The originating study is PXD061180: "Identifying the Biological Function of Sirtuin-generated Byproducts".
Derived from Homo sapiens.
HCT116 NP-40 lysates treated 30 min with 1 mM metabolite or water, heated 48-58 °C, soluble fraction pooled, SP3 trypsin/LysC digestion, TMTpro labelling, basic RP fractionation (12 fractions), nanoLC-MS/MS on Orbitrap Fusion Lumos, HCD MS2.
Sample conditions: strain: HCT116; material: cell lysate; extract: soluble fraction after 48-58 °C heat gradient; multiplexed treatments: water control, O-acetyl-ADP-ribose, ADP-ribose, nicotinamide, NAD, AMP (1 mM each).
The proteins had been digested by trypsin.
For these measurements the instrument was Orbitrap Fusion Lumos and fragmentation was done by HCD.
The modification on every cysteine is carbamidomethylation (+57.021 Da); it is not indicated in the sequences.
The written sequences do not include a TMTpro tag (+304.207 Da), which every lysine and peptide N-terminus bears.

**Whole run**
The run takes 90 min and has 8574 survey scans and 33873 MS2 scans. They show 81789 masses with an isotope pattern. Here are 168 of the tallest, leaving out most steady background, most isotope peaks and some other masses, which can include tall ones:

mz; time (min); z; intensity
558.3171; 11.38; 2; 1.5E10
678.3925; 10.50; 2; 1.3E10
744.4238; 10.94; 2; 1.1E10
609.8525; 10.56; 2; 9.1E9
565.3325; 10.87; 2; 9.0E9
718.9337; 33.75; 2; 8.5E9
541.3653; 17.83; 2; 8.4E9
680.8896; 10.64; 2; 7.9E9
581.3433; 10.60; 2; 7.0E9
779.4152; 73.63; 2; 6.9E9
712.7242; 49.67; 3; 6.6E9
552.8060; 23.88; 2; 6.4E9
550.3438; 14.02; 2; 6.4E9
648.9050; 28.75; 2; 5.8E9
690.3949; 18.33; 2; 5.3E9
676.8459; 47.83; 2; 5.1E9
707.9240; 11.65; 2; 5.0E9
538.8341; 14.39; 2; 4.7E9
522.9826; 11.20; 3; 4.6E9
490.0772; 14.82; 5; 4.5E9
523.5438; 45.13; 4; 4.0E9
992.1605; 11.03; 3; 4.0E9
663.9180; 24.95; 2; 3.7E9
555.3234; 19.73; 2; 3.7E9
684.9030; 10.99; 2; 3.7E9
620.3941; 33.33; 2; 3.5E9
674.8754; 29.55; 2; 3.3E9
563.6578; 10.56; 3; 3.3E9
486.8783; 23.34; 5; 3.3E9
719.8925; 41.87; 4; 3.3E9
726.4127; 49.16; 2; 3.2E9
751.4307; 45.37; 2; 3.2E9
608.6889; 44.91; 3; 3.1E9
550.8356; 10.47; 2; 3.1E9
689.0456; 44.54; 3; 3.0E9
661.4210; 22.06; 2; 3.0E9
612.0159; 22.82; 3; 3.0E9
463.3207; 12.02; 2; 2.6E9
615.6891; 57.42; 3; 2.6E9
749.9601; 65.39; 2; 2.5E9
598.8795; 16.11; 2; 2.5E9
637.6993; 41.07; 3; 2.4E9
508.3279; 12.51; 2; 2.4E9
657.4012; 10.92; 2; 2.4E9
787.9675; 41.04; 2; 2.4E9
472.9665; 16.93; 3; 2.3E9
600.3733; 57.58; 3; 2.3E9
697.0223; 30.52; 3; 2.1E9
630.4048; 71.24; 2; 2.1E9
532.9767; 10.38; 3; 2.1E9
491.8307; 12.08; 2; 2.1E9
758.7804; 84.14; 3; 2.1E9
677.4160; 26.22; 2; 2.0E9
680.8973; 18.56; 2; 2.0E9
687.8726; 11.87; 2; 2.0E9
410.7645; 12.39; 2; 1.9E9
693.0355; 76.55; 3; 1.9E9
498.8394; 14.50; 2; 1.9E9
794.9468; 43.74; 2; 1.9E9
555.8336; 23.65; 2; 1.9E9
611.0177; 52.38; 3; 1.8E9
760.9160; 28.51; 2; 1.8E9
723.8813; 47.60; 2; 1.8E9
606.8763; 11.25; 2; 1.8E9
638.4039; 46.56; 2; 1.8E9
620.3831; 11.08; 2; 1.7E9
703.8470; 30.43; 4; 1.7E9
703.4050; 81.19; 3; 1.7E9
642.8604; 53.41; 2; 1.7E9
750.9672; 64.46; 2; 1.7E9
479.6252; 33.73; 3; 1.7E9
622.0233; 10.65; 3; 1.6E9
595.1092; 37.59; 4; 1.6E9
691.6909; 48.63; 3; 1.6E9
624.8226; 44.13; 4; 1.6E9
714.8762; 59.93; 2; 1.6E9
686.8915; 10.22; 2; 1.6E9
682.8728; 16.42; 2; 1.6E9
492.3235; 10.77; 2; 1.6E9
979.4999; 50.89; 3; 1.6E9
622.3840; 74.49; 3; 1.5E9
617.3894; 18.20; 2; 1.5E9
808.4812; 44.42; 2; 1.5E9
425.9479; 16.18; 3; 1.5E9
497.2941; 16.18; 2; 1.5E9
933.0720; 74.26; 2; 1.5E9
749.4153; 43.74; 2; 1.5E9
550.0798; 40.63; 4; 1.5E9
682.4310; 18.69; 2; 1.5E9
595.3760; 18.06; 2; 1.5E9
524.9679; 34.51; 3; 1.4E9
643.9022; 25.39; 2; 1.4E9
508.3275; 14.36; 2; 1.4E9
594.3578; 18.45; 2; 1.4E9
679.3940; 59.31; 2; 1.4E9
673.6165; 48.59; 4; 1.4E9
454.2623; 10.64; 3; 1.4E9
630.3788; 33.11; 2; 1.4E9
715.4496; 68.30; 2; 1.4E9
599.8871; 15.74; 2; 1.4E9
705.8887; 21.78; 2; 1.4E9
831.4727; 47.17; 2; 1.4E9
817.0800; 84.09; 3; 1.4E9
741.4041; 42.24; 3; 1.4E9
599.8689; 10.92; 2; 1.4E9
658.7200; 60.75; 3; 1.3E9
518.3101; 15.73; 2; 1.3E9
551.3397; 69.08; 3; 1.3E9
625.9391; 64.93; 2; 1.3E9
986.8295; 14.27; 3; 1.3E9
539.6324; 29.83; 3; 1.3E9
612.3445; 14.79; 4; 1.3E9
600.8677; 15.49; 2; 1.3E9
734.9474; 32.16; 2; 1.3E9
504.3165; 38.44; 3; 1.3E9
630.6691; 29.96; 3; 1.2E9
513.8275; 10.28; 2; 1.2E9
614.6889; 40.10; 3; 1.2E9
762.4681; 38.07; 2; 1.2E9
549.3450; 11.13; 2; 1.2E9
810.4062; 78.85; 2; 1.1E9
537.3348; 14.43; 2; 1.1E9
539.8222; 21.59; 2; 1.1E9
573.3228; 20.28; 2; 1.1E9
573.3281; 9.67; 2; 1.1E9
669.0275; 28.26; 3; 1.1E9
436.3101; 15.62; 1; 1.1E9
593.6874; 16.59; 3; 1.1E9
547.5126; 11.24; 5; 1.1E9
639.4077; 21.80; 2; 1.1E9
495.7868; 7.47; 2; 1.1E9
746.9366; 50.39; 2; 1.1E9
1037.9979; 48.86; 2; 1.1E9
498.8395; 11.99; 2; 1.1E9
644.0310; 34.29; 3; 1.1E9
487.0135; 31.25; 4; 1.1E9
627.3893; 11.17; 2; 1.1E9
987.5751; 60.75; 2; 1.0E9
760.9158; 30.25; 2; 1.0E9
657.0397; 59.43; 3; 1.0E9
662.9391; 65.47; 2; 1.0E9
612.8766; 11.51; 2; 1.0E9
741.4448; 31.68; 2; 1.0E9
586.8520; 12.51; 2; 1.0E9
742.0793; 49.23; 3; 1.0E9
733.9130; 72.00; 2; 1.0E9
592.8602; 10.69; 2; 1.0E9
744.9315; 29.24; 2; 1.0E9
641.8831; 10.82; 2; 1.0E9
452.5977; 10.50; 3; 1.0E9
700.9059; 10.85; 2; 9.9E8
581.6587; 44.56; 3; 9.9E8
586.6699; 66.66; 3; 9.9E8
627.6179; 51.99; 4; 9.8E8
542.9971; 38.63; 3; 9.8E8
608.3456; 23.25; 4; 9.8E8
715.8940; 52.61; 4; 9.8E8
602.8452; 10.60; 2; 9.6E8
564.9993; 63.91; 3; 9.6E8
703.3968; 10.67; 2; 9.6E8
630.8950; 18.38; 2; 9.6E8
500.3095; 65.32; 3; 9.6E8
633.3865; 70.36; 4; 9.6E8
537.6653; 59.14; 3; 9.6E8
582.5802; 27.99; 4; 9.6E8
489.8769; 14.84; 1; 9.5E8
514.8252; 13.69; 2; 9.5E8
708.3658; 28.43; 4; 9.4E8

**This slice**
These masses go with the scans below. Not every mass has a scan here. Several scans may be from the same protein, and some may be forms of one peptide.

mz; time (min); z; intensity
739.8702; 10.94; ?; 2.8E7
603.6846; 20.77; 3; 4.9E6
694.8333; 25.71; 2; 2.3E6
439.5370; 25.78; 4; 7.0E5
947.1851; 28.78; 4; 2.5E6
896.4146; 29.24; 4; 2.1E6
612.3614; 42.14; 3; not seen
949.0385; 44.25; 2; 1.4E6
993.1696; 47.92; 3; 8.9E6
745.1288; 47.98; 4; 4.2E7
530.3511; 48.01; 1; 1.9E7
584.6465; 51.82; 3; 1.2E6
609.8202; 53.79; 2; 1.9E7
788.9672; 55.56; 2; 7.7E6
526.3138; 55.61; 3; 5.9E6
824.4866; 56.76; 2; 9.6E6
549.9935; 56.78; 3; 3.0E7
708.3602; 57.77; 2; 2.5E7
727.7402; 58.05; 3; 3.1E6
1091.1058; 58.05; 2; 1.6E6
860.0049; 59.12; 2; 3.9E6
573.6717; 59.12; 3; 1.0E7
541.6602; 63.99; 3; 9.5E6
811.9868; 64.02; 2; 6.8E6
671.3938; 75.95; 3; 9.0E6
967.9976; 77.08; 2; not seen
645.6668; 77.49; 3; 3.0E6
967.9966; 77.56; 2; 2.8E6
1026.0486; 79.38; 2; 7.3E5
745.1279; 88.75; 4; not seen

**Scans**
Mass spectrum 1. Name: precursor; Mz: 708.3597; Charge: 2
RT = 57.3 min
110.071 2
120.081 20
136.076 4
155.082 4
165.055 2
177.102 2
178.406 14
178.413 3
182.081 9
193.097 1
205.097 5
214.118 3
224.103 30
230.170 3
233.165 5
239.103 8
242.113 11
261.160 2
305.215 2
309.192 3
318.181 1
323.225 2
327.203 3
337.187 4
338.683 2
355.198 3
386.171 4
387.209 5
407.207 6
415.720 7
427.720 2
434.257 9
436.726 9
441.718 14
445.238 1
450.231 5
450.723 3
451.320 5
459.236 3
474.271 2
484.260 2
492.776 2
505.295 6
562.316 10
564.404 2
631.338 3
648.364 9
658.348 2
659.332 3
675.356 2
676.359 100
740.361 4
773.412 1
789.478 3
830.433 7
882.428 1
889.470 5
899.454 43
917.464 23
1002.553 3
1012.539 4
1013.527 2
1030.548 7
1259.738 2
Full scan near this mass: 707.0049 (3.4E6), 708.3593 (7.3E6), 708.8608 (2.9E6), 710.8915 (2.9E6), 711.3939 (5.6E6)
Likeliest peptide: EAGNPGSLFGY
How sure: 0.99
Also possible: none in contention
What each peak is: [(120.081, "imm F"), (136.076, "imm Y"), (155.082, "int(PG)"), (177.102, "int(FG-CO)"), (182.081, "y1"), (205.097, "int(FG)"), (224.103, "int(PGS-H2O)"), (233.165, "int(LF-CO)"), (239.103, "y2"), (242.113, "int(PGS)"), (261.160, "int(LF)"), (305.215, "intact tag"), (318.181, "int(LFG)"), (355.198, "int(PGSL)"), (386.171, "y3"), (434.257, "b1"), (505.295, "b2"), (562.316, "b3"), (648.364, "a4"), (658.348, "b4-H2O"), (659.332, "b4-NH3"), (676.359, "b4"), (740.361, "y7"), (773.412, "b5"), (830.433, "b6"), (889.470, "a7"), (899.454, "b7-H2O"), (917.464, "b7"), (1002.553, "a8"), (1012.539, "b8-H2O"), (1013.527, "b8-NH3"), (1030.548, "b8")]

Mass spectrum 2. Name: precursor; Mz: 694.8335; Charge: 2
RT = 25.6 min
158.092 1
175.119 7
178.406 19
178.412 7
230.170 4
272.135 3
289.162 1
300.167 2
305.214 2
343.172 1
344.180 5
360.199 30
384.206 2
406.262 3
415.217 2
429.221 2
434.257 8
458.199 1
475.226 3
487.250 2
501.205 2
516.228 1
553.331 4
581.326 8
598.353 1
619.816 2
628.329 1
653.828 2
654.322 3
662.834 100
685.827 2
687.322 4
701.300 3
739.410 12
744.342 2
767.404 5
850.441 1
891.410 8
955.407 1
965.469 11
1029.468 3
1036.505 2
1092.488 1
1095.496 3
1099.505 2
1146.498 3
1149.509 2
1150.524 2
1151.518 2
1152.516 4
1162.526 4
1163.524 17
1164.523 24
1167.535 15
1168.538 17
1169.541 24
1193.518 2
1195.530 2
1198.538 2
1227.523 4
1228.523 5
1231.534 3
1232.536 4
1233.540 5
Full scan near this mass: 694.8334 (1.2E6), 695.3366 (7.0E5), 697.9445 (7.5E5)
Likeliest peptide: EFWM[Oxidation]DANR
How sure: 0.99
Also possible: none in contention
What each peak is: [(158.092, "y1-NH3"), (175.119, "y1"), (272.135, "y2-NH3"), (289.162, "y2"), (305.214, "intact tag"), (343.172, "y3-NH3"), (360.199, "y3"), (406.262, "a1"), (434.257, "b1"), (458.199, "y4-NH3"), (475.226, "y4"), (553.331, "a2"), (581.326, "b2"), (662.834, "prec-CH4SO(2+)"), (685.827, "prec-H2O(2+)"), (739.410, "a3"), (744.342, "y6-CH4SO"), (767.404, "b3"), (850.441, "b4-CH4SO"), (891.410, "y7-CH4SO"), (955.407, "y7"), (965.469, "b5-CH4SO"), (1029.468, "b5"), (1036.505, "b6-CH4SO")]

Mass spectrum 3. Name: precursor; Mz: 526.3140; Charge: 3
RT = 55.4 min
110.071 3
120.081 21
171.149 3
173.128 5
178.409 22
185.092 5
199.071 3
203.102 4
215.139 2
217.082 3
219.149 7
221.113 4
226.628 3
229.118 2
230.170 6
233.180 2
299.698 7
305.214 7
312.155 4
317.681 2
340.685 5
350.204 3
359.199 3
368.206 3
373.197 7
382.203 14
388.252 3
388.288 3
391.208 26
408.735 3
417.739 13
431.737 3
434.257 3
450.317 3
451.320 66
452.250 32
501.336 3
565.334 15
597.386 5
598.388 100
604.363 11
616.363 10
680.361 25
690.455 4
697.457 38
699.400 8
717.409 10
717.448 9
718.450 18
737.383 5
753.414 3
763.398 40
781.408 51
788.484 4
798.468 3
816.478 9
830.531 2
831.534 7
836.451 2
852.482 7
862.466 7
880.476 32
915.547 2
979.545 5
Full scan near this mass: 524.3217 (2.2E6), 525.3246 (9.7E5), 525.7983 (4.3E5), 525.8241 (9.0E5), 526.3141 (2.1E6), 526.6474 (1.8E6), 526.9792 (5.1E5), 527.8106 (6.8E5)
Likeliest peptide: M[Oxidation]LDTVVFK
How sure: 0.99
Also possible: none in contention
What each peak is: [(120.081, "imm F"), (199.071, "int(DT-H2O)"), (217.082, "int(DT)"), (229.118, "int(LD)"), (299.698, "y2(2+)"), (305.214, "intact tag"), (451.320, "y1"), (452.250, "b1"), (501.336, "b2-CH4SO"), (565.334, "b2"), (598.388, "y2"), (616.363, "b3-CH4SO"), (680.361, "b3"), (697.457, "y3"), (717.409, "b4-CH4SO"), (753.414, "a4"), (763.398, "b4-H2O"), (781.408, "b4"), (816.478, "b5-CH4SO"), (852.482, "a5"), (862.466, "b5-H2O"), (880.476, "b5"), (915.547, "b6-CH4SO"), (979.545, "b6")]

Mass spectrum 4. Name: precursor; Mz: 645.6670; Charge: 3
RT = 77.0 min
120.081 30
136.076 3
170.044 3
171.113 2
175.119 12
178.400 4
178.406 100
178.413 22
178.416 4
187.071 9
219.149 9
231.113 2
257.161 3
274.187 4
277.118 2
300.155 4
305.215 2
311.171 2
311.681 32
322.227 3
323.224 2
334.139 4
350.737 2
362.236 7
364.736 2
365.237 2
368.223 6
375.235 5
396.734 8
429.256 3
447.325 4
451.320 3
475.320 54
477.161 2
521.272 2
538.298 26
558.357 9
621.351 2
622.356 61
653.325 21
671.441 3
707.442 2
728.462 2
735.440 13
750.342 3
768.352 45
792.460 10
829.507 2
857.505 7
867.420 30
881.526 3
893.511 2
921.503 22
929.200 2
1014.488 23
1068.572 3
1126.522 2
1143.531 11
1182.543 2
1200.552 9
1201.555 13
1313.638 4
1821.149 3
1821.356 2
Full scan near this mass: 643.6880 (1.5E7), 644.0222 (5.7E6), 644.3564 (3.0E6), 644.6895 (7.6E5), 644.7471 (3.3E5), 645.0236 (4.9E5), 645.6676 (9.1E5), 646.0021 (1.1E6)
Likeliest peptide: GLM[Oxidation]LGEFVDDYTVR
How sure: 0.99
Also possible: none in contention
What each peak is: [(120.081, "imm F"), (136.076, "imm Y"), (171.113, "int(LG)"), (175.119, "y1"), (187.071, "int(GE)"), (257.161, "y2-NH3"), (274.187, "y2"), (277.118, "int(EF)"), (300.155, "int(LGE)"), (305.215, "intact tag"), (334.139, "int(GEF)"), (362.236, "b1"), (375.235, "y3"), (447.325, "a2"), (475.320, "b2"), (521.272, "y4-NH3"), (538.298, "y4"), (558.357, "b3-CH4SO"), (622.356, "b3"), (653.325, "y5"), (671.441, "b4-CH4SO"), (707.442, "a4"), (728.462, "b5-CH4SO"), (735.440, "b4"), (750.342, "y6-H2O"), (768.352, "y6"), (792.460, "b5"), (857.505, "b6-CH4SO"), (867.420, "y7"), (893.511, "a6"), (921.503, "b6"), (1014.488, "y8"), (1068.572, "b7"), (1143.531, "y9"), (1182.543, "y10-H2O"), (1200.552, "y10"), (1201.555, "y10 iso1"), (1313.638, "y11")]

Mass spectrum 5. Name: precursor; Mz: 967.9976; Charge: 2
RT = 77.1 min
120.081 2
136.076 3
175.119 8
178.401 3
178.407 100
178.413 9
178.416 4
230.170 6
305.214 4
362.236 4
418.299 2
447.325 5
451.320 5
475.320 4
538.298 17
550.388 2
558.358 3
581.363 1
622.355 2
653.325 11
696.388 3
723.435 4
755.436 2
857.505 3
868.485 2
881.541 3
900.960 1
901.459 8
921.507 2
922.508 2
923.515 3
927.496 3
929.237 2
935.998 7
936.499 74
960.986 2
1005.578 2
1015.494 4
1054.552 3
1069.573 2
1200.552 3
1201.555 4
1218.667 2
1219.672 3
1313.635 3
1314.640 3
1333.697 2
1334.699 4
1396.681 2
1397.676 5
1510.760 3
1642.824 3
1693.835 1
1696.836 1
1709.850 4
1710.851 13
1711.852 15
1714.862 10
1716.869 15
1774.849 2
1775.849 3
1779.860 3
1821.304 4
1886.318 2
The same neutral mass as scan 4, at another charge and at about the same time. The peaks in common include scan 4's b2, b3, b6, y1, y4, y5, y10 and y11.
Likeliest peptide: GLM[Oxidation]LGEFVDDYTVR
How sure: 0.99
Also possible: none in contention
What each peak is: [(120.081, "imm F"), (136.076, "imm Y"), (175.119, "y1"), (305.214, "intact tag"), (362.236, "b1"), (447.325, "a2"), (475.320, "b2"), (538.298, "y4"), (558.358, "b3-CH4SO"), (622.355, "b3"), (653.325, "y5"), (857.505, "b6-CH4SO"), (921.507, "b6"), (922.508, "b6 iso1"), (935.998, "prec-CH4SO(2+)"), (1200.552, "y10"), (1201.555, "y10 iso1"), (1218.667, "b9-CH4SO"), (1313.635, "y11"), (1314.640, "y11 iso1"), (1333.697, "b10-CH4SO"), (1396.681, "y12-CH4SO")]

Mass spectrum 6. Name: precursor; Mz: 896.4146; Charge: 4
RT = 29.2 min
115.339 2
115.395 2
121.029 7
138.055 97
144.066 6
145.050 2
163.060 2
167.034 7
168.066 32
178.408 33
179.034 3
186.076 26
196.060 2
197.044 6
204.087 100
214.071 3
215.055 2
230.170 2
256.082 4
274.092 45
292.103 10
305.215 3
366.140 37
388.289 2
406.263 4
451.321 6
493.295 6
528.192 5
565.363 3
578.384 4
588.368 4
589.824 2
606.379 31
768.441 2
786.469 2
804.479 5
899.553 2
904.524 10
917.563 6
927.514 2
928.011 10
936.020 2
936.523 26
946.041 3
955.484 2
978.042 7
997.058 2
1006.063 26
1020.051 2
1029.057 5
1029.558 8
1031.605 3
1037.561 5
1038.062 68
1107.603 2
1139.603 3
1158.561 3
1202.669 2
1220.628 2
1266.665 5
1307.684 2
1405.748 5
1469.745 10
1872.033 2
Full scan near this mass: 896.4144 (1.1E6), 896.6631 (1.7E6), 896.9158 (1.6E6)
Likeliest peptide: TSIPTINM[Oxidation]EN[Glycan:HexNAc3Hex5NeuAc1]K
How sure: 0.90
Also possible: none in contention
What each peak is: [(138.055, "HexNAc fragment oxonium"), (144.066, "HexNAc fragment oxonium"), (168.066, "HexNAc-2H2O oxonium"), (186.076, "HexNAc-H2O oxonium"), (204.087, "HexNAc oxonium"), (274.092, "NeuAc-H2O oxonium"), (292.103, "NeuAc oxonium"), (305.215, "intact tag"), (366.140, "HexHexNAc oxonium"), (406.263, "b1"), (451.321, "y1"), (493.295, "b2"), (528.192, "Hex2HexNAc oxonium"), (565.363, "y2"), (578.384, "a3"), (588.368, "b3-H2O"), (606.379, "b3"), (786.469, "b5-H2O"), (804.479, "b5"), (899.553, "b6-H2O"), (917.563, "b6"), (936.523, "Y0(2+)"), (955.484, "y5"), (1031.605, "b7"), (1038.062, "Y1(2+)"), (1139.603, "Y2(2+)"), (1202.669, "y8-CH4SO"), (1220.628, "Y3(2+)"), (1266.665, "y8"), (1307.684, "b9"), (1872.033, "Y0")]

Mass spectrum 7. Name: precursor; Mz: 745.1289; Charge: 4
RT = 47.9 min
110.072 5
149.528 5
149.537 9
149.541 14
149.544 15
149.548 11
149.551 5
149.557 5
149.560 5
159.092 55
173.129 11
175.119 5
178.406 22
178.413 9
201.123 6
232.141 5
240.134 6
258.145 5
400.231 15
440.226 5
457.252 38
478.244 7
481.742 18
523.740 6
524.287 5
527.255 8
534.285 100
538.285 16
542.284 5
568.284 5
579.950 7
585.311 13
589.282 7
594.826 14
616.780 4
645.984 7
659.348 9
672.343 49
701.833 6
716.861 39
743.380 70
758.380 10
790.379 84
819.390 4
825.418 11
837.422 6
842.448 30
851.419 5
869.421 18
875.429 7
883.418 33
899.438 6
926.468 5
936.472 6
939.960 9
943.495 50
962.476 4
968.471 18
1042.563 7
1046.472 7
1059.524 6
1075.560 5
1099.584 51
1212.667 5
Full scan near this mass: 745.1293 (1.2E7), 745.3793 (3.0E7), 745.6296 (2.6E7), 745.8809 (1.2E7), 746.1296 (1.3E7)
Likeliest peptide: NDPGHHIIEDM[Oxidation]WLGVTVASQGPAGR
How sure: 0.99
Also possible: none in contention
What each peak is: [(110.072, "imm H"), (159.092, "imm W"), (173.129, "int(VT-CO)"), (175.119, "y1"), (201.123, "int(VT)"), (232.141, "y2"), (240.134, "int(GVT-H2O)"), (258.145, "int(GVT)"), (400.231, "y4"), (440.226, "y5-NH3"), (457.252, "y5"), (478.244, "b10(3+)"), (481.742, "b6(2+)"), (527.255, "b11(3+)"), (534.285, "b2"), (538.285, "b7(2+)"), (542.284, "int(PGHHI)"), (568.284, "y6-NH3"), (585.311, "y6"), (589.282, "b12(3+)"), (594.826, "b8(2+)"), (645.984, "b14(3+)"), (659.348, "b9(2+)"), (672.343, "y7"), (716.861, "b10(2+)"), (743.380, "y8"), (790.379, "b11(2+)"), (825.418, "b5"), (842.448, "y9"), (883.418, "b12(2+)"), (926.468, "y10-NH3"), (939.960, "b13(2+)"), (943.495, "y10"), (962.476, "b6"), (968.471, "b14(2+)"), (1042.563, "y11"), (1059.524, "b16-H2O(2+)"), (1075.560, "b7"), (1099.584, "y12"), (1212.667, "y13")]

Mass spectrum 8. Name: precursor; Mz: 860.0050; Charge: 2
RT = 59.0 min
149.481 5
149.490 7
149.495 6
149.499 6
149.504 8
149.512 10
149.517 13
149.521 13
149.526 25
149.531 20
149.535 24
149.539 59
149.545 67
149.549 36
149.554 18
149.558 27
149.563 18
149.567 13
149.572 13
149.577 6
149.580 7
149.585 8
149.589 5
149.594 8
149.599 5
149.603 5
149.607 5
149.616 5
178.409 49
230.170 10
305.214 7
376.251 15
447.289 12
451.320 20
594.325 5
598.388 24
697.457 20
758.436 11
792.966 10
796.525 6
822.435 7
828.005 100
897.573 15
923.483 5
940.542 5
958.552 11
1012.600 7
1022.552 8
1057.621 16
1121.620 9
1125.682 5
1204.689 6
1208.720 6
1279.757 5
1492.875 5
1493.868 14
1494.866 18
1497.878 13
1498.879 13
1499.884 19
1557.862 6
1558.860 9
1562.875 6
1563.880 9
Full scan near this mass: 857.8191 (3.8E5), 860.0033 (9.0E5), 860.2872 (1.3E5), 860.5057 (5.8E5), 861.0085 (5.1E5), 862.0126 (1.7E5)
Against scan 3, the neutral mass is about 142.08 Da heavier. Recurring here: scan 3's y1, y2 and y3. Moved by the same mass: that scan's b1 to 594.325 (b3 here), b3 to 822.435 (b5 here), b4 to 923.483 (b6 here), b5 to 1022.552 (b7 here), b6 to 1121.620 (b8 here).
Likeliest peptide: AAM[Oxidation]LDTVVFK
How sure: 0.99
Also possible: none in contention
What each peak is: [(305.214, "intact tag"), (376.251, "b1"), (447.289, "b2"), (451.320, "y1"), (594.325, "b3"), (598.388, "y2"), (697.457, "y3"), (758.436, "b5-CH4SO"), (796.525, "y4"), (822.435, "b5"), (828.005, "prec-CH4SO(2+)"), (897.573, "y5"), (923.483, "b6"), (958.552, "b7-CH4SO"), (1012.600, "y6"), (1022.552, "b7"), (1057.621, "b8-CH4SO"), (1121.620, "b8"), (1125.682, "y7"), (1204.689, "b9-CH4SO"), (1208.720, "y8-CH4SO"), (1279.757, "y9-CH4SO")]

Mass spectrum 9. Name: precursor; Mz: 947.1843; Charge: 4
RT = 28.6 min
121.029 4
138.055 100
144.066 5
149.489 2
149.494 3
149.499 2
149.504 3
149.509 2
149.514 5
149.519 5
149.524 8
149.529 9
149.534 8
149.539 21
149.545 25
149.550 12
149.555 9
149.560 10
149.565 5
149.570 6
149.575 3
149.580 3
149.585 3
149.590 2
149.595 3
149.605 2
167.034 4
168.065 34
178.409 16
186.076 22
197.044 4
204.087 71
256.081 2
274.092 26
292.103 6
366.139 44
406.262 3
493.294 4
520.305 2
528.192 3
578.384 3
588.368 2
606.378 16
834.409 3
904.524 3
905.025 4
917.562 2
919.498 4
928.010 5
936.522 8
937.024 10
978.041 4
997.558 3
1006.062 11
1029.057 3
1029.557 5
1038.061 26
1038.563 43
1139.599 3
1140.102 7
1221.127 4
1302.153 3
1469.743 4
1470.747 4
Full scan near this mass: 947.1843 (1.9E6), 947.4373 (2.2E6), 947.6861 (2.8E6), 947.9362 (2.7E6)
Likeliest peptide: TSIPTINM[Oxidation]EN[Glycan:HexNAc4Hex5NeuAc1]K
How sure: 0.90
Also possible: none in contention
What each peak is: [(138.055, "HexNAc fragment oxonium"), (144.066, "HexNAc fragment oxonium"), (168.065, "HexNAc-2H2O oxonium"), (186.076, "HexNAc-H2O oxonium"), (204.087, "HexNAc oxonium"), (274.092, "NeuAc-H2O oxonium"), (292.103, "NeuAc oxonium"), (366.139, "HexHexNAc oxonium"), (406.262, "b1"), (493.294, "b2"), (528.192, "Hex2HexNAc oxonium"), (578.384, "a3"), (588.368, "b3-H2O"), (606.378, "b3"), (917.562, "b6"), (936.522, "Y0(2+)"), (937.024, "Y0(2+) iso1"), (1038.061, "Y1(2+)"), (1038.563, "Y1(2+) iso1"), (1139.599, "Y2(2+)"), (1140.102, "Y2(2+) iso1")]

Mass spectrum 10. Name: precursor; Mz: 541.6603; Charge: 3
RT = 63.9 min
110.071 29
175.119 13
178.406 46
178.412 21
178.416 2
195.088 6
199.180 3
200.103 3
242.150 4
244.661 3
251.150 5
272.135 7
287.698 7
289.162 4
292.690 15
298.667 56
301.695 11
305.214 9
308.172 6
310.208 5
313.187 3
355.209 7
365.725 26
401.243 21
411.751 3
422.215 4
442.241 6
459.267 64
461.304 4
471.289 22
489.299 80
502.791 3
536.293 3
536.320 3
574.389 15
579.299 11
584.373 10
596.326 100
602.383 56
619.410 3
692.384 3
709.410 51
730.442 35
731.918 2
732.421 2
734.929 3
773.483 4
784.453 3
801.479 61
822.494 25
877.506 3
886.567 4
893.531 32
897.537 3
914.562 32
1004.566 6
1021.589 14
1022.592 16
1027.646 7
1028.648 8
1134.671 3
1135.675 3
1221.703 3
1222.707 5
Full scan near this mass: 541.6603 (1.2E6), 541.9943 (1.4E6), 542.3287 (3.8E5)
Likeliest peptide: PSIQALIHGLNR
How sure: 0.99
Also possible: none in contention
What each peak is: [(110.071, "imm H"), (175.119, "y1"), (195.088, "int(HG)"), (200.103, "int(QA)"), (242.150, "int(IQ)"), (251.150, "int(IH)"), (272.135, "y2-NH3"), (289.162, "y2"), (298.667, "y5(2+)"), (305.214, "intact tag"), (308.172, "int(IHG)"), (313.187, "int(IQA)"), (355.209, "y6(2+)"), (411.751, "y7(2+)"), (422.215, "int(HGLN)"), (442.241, "y4-NH3"), (459.267, "y4"), (461.304, "a2"), (471.289, "b2-H2O"), (489.299, "b2"), (574.389, "a3"), (579.299, "y5-NH3"), (584.373, "b3-H2O"), (596.326, "y5"), (602.383, "b3"), (692.384, "y6-NH3"), (709.410, "y6"), (730.442, "b4"), (773.483, "a5"), (784.453, "b5-NH3"), (801.479, "b5"), (822.494, "y7"), (886.567, "a6"), (893.531, "y8"), (897.537, "b6-NH3"), (914.562, "b6"), (1004.566, "y9-NH3"), (1021.589, "y9"), (1022.592, "y9 iso1"), (1027.646, "b7"), (1028.648, "b7 iso1"), (1134.671, "y10"), (1135.675, "y10 iso1")]

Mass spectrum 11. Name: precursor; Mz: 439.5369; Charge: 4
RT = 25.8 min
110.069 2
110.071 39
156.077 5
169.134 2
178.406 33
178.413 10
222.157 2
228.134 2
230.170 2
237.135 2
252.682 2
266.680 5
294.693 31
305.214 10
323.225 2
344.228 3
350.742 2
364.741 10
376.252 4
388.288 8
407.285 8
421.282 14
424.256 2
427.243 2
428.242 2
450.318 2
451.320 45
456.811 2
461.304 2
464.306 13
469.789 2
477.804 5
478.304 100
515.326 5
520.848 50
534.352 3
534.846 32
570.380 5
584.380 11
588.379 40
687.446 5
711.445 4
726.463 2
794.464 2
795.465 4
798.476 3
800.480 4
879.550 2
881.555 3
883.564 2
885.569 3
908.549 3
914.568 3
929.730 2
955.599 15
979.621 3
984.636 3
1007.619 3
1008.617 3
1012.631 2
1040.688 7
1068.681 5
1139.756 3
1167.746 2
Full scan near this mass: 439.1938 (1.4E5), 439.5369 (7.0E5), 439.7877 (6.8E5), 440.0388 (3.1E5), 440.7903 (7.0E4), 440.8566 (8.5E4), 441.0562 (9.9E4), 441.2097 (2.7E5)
Likeliest peptide: ARPVINIVHK
How sure: 0.99
Also possible: none in contention
What each peak is: [(110.071, "imm H"), (228.134, "int(IN)"), (237.135, "int(VH)"), (266.680, "b2(2+)"), (294.693, "y2(2+)"), (305.214, "intact tag"), (344.228, "y3(2+)"), (364.741, "b4(2+)"), (376.252, "b1"), (421.282, "b5(2+)"), (424.256, "int(PVIN)"), (451.320, "y1"), (469.789, "b6-NH3(2+)"), (478.304, "b6(2+)"), (515.326, "b2-NH3"), (534.846, "b7(2+)"), (584.380, "b8(2+)"), (588.379, "y2"), (687.446, "y3"), (711.445, "b4-NH3"), (914.568, "y5"), (955.599, "b6"), (1040.688, "a7"), (1068.681, "b7"), (1139.756, "a8"), (1167.746, "b8")]

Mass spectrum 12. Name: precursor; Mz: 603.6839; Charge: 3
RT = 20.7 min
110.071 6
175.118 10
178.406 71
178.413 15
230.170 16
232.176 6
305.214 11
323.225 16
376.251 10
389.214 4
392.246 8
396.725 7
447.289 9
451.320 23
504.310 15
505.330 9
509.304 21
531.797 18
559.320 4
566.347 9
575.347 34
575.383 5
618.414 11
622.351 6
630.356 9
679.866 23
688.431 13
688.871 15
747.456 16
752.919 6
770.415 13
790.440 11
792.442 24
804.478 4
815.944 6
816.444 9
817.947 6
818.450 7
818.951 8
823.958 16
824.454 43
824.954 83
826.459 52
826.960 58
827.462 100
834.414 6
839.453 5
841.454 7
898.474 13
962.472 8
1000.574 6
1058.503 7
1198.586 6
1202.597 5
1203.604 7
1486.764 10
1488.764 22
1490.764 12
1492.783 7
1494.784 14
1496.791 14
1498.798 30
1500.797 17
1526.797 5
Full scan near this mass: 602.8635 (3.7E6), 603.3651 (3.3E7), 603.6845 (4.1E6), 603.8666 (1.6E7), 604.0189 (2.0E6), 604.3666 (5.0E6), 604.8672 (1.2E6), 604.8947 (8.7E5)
Likeliest peptide: SLLEGGRPEDK
How sure: 0.99
Also possible: none in contention
What each peak is: [(305.214, "intact tag"), (392.246, "b1"), (396.725, "y4(2+)"), (451.320, "y1"), (505.330, "b2"), (509.304, "b7(2+)"), (531.797, "y7(2+)"), (566.347, "y2"), (618.414, "b3"), (622.351, "b9(2+)"), (679.866, "b10(2+)"), (747.456, "b4"), (792.442, "y4"), (804.478, "b5"), (1000.574, "b7-NH3")]

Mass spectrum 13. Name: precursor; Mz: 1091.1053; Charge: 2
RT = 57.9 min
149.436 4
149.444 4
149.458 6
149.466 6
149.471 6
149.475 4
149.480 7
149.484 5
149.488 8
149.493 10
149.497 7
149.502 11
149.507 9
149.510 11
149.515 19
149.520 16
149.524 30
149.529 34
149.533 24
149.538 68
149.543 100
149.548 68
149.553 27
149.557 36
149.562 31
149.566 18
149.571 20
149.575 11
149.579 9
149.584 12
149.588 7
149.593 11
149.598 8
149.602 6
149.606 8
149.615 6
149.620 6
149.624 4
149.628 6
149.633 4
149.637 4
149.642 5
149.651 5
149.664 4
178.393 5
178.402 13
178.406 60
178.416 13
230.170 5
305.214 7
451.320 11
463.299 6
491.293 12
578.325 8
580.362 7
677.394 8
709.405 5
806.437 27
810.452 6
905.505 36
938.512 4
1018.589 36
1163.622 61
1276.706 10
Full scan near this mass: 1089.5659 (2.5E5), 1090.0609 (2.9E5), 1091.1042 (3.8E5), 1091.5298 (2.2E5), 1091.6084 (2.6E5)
Likeliest peptide: WSVEVIPQQTEEK
How sure: 0.99
Also possible: none in contention
What each peak is: [(305.214, "intact tag"), (451.320, "y1"), (463.299, "a1"), (491.293, "b1"), (578.325, "b2"), (580.362, "y2"), (677.394, "b3"), (709.405, "y3"), (806.437, "b4"), (810.452, "y4"), (905.505, "b5"), (938.512, "y5"), (1018.589, "b6"), (1163.622, "y7"), (1276.706, "y8")]

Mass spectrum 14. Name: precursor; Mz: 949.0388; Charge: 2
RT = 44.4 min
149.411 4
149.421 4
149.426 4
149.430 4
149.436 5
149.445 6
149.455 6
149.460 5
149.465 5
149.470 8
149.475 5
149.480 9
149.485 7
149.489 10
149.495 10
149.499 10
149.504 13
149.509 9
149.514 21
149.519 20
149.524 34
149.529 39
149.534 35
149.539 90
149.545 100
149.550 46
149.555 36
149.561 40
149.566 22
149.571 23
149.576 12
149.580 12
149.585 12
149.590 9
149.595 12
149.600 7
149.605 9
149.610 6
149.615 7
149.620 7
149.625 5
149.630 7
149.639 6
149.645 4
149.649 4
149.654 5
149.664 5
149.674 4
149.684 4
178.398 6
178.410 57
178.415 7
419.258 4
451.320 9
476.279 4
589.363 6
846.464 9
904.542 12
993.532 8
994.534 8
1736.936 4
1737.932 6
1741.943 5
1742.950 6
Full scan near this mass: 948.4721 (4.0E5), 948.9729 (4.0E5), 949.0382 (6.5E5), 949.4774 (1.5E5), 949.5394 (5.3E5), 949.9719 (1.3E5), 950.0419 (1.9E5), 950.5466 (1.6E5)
Likeliest peptide: NGIQEFPENIK
How sure: 0.90
Also possible: none in contention
What each peak is: [(419.258, "b1"), (451.320, "y1"), (476.279, "b2"), (589.363, "b3"), (846.464, "b5"), (904.542, "y5"), (993.532, "b6"), (994.534, "b6 iso1")]

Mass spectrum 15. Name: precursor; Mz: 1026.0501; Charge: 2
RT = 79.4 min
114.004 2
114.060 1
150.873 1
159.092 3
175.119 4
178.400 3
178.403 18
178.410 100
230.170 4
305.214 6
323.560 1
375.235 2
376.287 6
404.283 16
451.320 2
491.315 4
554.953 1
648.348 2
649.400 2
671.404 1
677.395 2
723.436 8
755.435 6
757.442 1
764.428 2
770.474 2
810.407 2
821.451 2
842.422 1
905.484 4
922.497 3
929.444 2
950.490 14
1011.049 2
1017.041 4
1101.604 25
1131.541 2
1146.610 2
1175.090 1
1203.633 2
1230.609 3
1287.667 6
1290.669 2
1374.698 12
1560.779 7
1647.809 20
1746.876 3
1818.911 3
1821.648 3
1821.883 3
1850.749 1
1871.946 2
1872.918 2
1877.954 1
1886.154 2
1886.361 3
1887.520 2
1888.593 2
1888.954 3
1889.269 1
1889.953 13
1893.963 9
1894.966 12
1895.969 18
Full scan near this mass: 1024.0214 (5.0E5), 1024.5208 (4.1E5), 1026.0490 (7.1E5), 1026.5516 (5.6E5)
Likeliest peptide: VSWSGEPVGSISWSIR
How sure: 0.99
Also possible: none in contention
What each peak is: [(159.092, "imm W"), (175.119, "y1"), (305.214, "intact tag"), (375.235, "y3"), (376.287, "a1"), (404.283, "b1"), (491.315, "b2"), (648.348, "y5"), (649.400, "a3"), (677.395, "b3"), (764.428, "b4"), (821.451, "b5"), (905.484, "y8"), (922.497, "a6"), (950.490, "b6"), (1017.041, "prec-H2O(2+)"), (1101.604, "y10"), (1146.610, "b8"), (1203.633, "b9"), (1287.667, "y12"), (1290.669, "b10"), (1374.698, "y13"), (1560.779, "y14"), (1647.809, "y15")]

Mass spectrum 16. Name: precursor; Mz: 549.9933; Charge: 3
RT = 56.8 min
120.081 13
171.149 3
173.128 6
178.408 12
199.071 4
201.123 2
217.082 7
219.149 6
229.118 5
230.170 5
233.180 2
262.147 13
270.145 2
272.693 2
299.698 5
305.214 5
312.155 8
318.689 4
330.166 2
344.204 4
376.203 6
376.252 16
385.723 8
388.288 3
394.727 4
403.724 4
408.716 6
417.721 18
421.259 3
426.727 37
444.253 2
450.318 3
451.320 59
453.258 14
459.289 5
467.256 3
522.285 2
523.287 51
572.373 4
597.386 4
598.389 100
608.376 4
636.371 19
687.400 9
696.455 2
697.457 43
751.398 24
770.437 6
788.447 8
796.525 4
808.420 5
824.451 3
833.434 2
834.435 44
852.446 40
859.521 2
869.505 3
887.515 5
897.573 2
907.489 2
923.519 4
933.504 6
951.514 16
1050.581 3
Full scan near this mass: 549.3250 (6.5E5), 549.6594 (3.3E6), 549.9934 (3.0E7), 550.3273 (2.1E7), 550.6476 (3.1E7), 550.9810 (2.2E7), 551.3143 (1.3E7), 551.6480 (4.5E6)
Against scan 8, the neutral mass is about 71.04 Da lighter. Shared peaks include that scan's b1, y1, y2, y3, y4 and y5. Shifted by that mass: scan 8's b3 to 523.287 (b2 here), b5 to 751.398 (b4 here), b6 to 852.446 (b5 here), b7 to 951.514 (b6 here), b8 to 1050.581 (b7 here).
Likeliest peptide: AM[Oxidation]LDTVVFK
How sure: 0.99
Also possible: none in contention
What each peak is: [(120.081, "imm F"), (173.128, "int(TV-CO)"), (199.071, "int(DT-H2O)"), (201.123, "int(TV)"), (217.082, "int(DT)"), (229.118, "int(LD)"), (299.698, "y2(2+)"), (305.214, "intact tag"), (312.155, "int(LDT-H2O)"), (330.166, "int(LDT)"), (376.252, "b1"), (451.320, "y1"), (459.289, "b2-CH4SO"), (523.287, "b2"), (572.373, "b3-CH4SO"), (598.389, "y2"), (608.376, "a3"), (636.371, "b3"), (687.400, "b4-CH4SO"), (697.457, "y3"), (751.398, "b4"), (788.447, "b5-CH4SO"), (796.525, "y4"), (824.451, "a5"), (834.435, "b5-H2O"), (852.446, "b5"), (887.515, "b6-CH4SO"), (897.573, "y5"), (923.519, "a6"), (933.504, "b6-H2O"), (951.514, "b6"), (1050.581, "b7")]

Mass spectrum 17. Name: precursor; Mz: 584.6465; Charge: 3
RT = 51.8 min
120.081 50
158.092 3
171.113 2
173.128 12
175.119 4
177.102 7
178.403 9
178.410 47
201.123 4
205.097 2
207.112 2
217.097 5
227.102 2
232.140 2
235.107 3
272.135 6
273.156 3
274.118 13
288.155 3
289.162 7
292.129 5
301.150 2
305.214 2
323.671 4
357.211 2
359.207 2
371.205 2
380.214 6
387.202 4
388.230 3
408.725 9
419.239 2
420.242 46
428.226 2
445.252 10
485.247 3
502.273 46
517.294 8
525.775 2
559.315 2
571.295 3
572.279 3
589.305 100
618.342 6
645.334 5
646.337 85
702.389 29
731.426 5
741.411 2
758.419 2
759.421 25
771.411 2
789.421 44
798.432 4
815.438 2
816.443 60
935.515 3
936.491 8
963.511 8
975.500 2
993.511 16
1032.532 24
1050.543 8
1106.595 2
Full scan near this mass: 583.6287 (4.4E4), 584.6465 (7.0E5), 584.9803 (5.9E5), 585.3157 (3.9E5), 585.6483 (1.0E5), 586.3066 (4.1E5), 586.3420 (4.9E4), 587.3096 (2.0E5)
Likeliest peptide: DPELGFSISGGVGGR
How sure: 0.99
Also possible: none in contention
What each peak is: [(120.081, "imm F"), (158.092, "y1-NH3"), (171.113, "int(LG)"), (173.128, "int(SI-CO)"), (175.119, "y1"), (177.102, "int(GF-CO)"), (201.123, "int(SI)"), (205.097, "int(GF)"), (207.112, "int(FS-CO)"), (217.097, "int(FS-H2O)"), (227.102, "int(PE)"), (232.140, "y2"), (235.107, "int(FS)"), (272.135, "y3-NH3"), (274.118, "int(GFS-H2O)"), (288.155, "int(SIS)"), (289.162, "y3"), (292.129, "int(GFS)"), (301.150, "int(SGGV)"), (305.214, "intact tag"), (371.205, "y4-NH3"), (388.230, "y4"), (420.242, "b1"), (428.226, "y5-NH3"), (445.252, "y5"), (485.247, "y6-NH3"), (502.273, "y6"), (517.294, "b2"), (571.295, "y7-H2O"), (572.279, "y7-NH3"), (589.305, "y7"), (618.342, "a3"), (646.337, "b3"), (702.389, "y8"), (731.426, "a4"), (741.411, "b4-H2O"), (759.421, "b4"), (771.411, "y9-H2O"), (789.421, "y9"), (798.432, "b5-H2O"), (816.443, "b5"), (935.515, "a6"), (936.491, "y10"), (963.511, "b6"), (975.500, "y11-H2O"), (993.511, "y11"), (1032.532, "b7-H2O"), (1050.543, "b7"), (1106.595, "y12")]

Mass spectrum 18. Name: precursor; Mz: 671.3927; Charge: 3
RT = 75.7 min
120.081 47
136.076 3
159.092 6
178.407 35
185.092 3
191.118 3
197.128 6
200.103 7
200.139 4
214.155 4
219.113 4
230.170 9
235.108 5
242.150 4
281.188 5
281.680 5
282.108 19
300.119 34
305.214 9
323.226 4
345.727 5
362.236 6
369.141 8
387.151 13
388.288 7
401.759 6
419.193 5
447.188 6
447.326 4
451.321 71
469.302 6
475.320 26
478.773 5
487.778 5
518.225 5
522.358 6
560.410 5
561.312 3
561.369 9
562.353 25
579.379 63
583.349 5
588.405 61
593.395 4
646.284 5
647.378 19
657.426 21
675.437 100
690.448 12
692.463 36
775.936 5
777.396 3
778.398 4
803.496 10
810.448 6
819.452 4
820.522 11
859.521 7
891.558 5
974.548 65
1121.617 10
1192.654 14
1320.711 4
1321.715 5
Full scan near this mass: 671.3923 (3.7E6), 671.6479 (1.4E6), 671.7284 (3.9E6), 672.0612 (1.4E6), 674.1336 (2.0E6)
Likeliest peptide: GLISPSDFAQLQK
How sure: 0.99
Also possible: none in contention
What each peak is: [(120.081, "imm F"), (185.092, "int(SP)"), (191.118, "int(FA-CO)"), (200.103, "int(AQ)"), (214.155, "int(QL-CO)"), (219.113, "int(FA)"), (242.150, "int(QL)"), (281.680, "y2-NH3(2+)"), (282.108, "int(PSD-H2O)"), (300.119, "int(PSD)"), (305.214, "intact tag"), (362.236, "b1"), (387.151, "int(SPSD)"), (447.188, "int(PSDF)"), (447.326, "a2"), (451.321, "y1"), (475.320, "b2"), (518.225, "int(PSDFA)"), (560.410, "a3"), (561.369, "y2-H2O"), (562.353, "y2-NH3"), (579.379, "y2"), (588.405, "b3"), (646.284, "int(PSDFAQ)"), (657.426, "b4-H2O"), (675.437, "b4"), (692.463, "y3"), (803.496, "y4-NH3"), (820.522, "y4"), (859.521, "b6"), (891.558, "y5"), (974.548, "b7"), (1121.617, "b8"), (1192.654, "b9"), (1320.711, "b10"), (1321.715, "b10 iso1")]

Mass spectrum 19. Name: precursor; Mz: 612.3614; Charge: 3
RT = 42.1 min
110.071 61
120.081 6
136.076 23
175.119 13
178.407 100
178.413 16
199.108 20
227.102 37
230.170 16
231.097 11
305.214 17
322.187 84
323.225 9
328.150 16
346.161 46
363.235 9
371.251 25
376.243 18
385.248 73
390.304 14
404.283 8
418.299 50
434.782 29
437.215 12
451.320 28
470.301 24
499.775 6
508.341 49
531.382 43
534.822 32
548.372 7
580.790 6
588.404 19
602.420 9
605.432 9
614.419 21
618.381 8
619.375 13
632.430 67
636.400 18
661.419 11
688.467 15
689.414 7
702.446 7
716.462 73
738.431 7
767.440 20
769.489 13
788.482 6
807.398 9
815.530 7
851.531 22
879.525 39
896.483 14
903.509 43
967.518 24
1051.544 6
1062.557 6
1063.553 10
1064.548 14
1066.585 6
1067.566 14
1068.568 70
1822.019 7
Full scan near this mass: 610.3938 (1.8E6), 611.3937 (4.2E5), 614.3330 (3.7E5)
Likeliest peptide: ILTHVAEMQGK
How sure: 0.99
Also possible: none in contention
What each peak is: [(110.071, "imm H"), (305.214, "intact tag"), (376.243, "b4-H2O(2+)"), (385.248, "b4(2+)"), (390.304, "a1"), (418.299, "b1"), (434.782, "b5(2+)"), (437.215, "int(HVAE)"), (451.320, "y1"), (470.301, "b6(2+)"), (508.341, "y2"), (531.382, "b2"), (534.822, "b7(2+)"), (614.419, "b3-H2O"), (619.375, "y3-NH3"), (632.430, "b3"), (636.400, "y3"), (767.440, "y4"), (769.489, "b4"), (896.483, "y5"), (967.518, "y6"), (1066.585, "y7")]

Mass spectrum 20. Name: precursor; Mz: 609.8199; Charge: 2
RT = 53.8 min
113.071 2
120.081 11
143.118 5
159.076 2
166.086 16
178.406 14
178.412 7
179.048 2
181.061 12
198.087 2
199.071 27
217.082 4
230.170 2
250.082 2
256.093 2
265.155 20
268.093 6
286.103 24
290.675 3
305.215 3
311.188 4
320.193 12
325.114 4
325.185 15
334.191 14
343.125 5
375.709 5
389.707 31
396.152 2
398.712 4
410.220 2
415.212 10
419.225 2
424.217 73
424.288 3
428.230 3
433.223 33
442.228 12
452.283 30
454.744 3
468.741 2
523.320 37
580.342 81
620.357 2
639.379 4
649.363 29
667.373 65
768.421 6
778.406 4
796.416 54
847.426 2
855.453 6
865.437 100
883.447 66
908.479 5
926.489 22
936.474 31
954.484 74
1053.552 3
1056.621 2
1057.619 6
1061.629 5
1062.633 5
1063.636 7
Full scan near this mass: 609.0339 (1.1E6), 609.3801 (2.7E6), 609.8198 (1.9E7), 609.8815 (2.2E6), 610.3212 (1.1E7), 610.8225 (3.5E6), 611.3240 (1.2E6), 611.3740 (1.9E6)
Likeliest peptide: FAGSESAVF
How sure: 0.99
Also possible: none in contention
What each peak is: [(120.081, "imm F"), (159.076, "int(SA)"), (166.086, "y1"), (199.071, "int(SE-H2O)"), (217.082, "int(SE)"), (265.155, "y2"), (305.215, "intact tag"), (424.288, "a1"), (452.283, "b1"), (523.320, "b2"), (580.342, "b3"), (639.379, "a4"), (649.363, "b4-H2O"), (667.373, "b4"), (768.421, "a5"), (778.406, "b5-H2O"), (796.416, "b5"), (855.453, "a6"), (865.437, "b6-H2O"), (883.447, "b6"), (926.489, "a7"), (936.474, "b7-H2O"), (954.484, "b7"), (1053.552, "b8")]

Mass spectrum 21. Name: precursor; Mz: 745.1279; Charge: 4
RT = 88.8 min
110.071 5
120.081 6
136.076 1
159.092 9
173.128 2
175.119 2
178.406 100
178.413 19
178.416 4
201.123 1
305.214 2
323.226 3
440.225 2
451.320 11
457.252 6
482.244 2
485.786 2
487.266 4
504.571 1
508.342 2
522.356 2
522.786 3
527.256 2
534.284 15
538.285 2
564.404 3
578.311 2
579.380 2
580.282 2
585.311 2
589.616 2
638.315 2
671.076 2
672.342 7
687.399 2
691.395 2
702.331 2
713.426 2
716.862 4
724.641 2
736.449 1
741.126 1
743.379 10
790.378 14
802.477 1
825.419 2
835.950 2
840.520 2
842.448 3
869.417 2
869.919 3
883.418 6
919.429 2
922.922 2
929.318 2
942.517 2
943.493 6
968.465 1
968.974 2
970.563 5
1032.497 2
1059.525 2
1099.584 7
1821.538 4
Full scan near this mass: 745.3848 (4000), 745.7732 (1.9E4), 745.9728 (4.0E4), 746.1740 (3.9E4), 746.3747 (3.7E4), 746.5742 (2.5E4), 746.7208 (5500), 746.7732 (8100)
Same precursor as scan 7, but 41 min later. Recurring here: scan 7's y1, y5, y6, y7, y8, y9, y10 and y12.
Likeliest peptide: NDPGHHIIEDM[Oxidation]WLGVTVASQGPAGR
How sure: 0.99
Also possible: none in contention
What each peak is: [(110.071, "imm H"), (159.092, "imm W"), (175.119, "y1"), (305.214, "intact tag"), (440.225, "y5-NH3"), (457.252, "y5"), (527.256, "b11(3+)"), (534.284, "b2"), (538.285, "b7(2+)"), (585.311, "y6"), (672.342, "y7"), (716.862, "b10(2+)"), (743.379, "y8"), (790.378, "b11(2+)"), (825.419, "b5"), (842.448, "y9"), (883.418, "b12(2+)"), (943.493, "y10"), (968.465, "b14(2+)"), (968.974, "b14(2+) iso1"), (1059.525, "b16-H2O(2+)"), (1099.584, "y12")]

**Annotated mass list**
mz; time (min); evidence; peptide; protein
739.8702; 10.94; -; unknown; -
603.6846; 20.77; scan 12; SLLEGGRPEDK; DGKA
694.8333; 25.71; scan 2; EFWM[Oxidation]DANR; ERBIN
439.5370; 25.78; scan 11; ARPVINIVHK; ITGA3
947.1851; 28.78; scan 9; TSIPTINM[Oxidation]EN[Glycan:HexNAc4Hex5NeuAc1]K; ITGA3
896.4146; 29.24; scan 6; TSIPTINM[Oxidation]EN[Glycan:HexNAc3Hex5NeuAc1]K; ITGA3
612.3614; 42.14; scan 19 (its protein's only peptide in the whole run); ILTHVAEMQGK; SUN2 (rests on one peptide)
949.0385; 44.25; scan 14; NGIQEFPENIK; ERBIN
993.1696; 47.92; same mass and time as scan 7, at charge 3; NDPGHHIIEDM[Oxidation]WLGVTVASQGPAGR; ITGA3
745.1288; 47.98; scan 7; NDPGHHIIEDM[Oxidation]WLGVTVASQGPAGR; ITGA3
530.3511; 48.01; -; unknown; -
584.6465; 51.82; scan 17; DPELGFSISGGVGGR; ERBIN
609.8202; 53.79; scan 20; FAGSESAVF; ITGA3
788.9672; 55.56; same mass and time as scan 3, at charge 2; M[Oxidation]LDTVVFK; PSMD14
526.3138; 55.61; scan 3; M[Oxidation]LDTVVFK; PSMD14
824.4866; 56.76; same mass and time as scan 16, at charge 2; AM[Oxidation]LDTVVFK; PSMD14
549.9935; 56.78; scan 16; AM[Oxidation]LDTVVFK; PSMD14
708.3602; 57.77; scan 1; EAGNPGSLFGY; ITGA3
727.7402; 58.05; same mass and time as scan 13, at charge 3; WSVEVIPQQTEEK; DGKA
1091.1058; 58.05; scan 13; WSVEVIPQQTEEK; DGKA
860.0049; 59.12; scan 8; AAM[Oxidation]LDTVVFK; PSMD14
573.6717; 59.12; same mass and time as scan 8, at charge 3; AAM[Oxidation]LDTVVFK; PSMD14
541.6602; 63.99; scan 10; PSIQALIHGLNR; PSMD14
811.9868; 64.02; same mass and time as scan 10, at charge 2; PSIQALIHGLNR; PSMD14
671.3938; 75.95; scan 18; GLISPSDFAQLQK; DGKA
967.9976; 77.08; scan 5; GLM[Oxidation]LGEFVDDYTVR; PSMD14
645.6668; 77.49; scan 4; GLM[Oxidation]LGEFVDDYTVR; PSMD14
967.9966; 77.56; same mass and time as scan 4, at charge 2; GLM[Oxidation]LGEFVDDYTVR; PSMD14
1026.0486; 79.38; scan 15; VSWSGEPVGSISWSIR; VIPAS39
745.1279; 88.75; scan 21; NDPGHHIIEDM[Oxidation]WLGVTVASQGPAGR; ITGA3

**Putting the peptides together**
- Scans 1, 6, 7, 9, 11, 20 and 21: 5 peptides of Integrin alpha-3 (ITGA3, P26006). These scans cover residues 44-54, 112-136, 462-471, 531-539 and 960-970 of its 1051 residues.
- Scans 2, 14 and 17: 3 peptides of Erbin (ERBIN, Q96RT1). These scans cover residues 102-112, 211-218 and 1329-1343 of its 1412 residues.
- Scans 3, 4, 5, 8, 10 and 16: 5 peptides of 26S proteasome non-ATPase regulatory subunit 14 (PSMD14, O00487). These scans cover residues 55-68, 187-198 and 301-310 of its 310 residues.
- Scans 12, 13 and 18: 3 peptides of Diacylglycerol kinase alpha (DGKA, P23743). These scans cover residues 6-18, 104-114 and 500-512 of its 735 residues.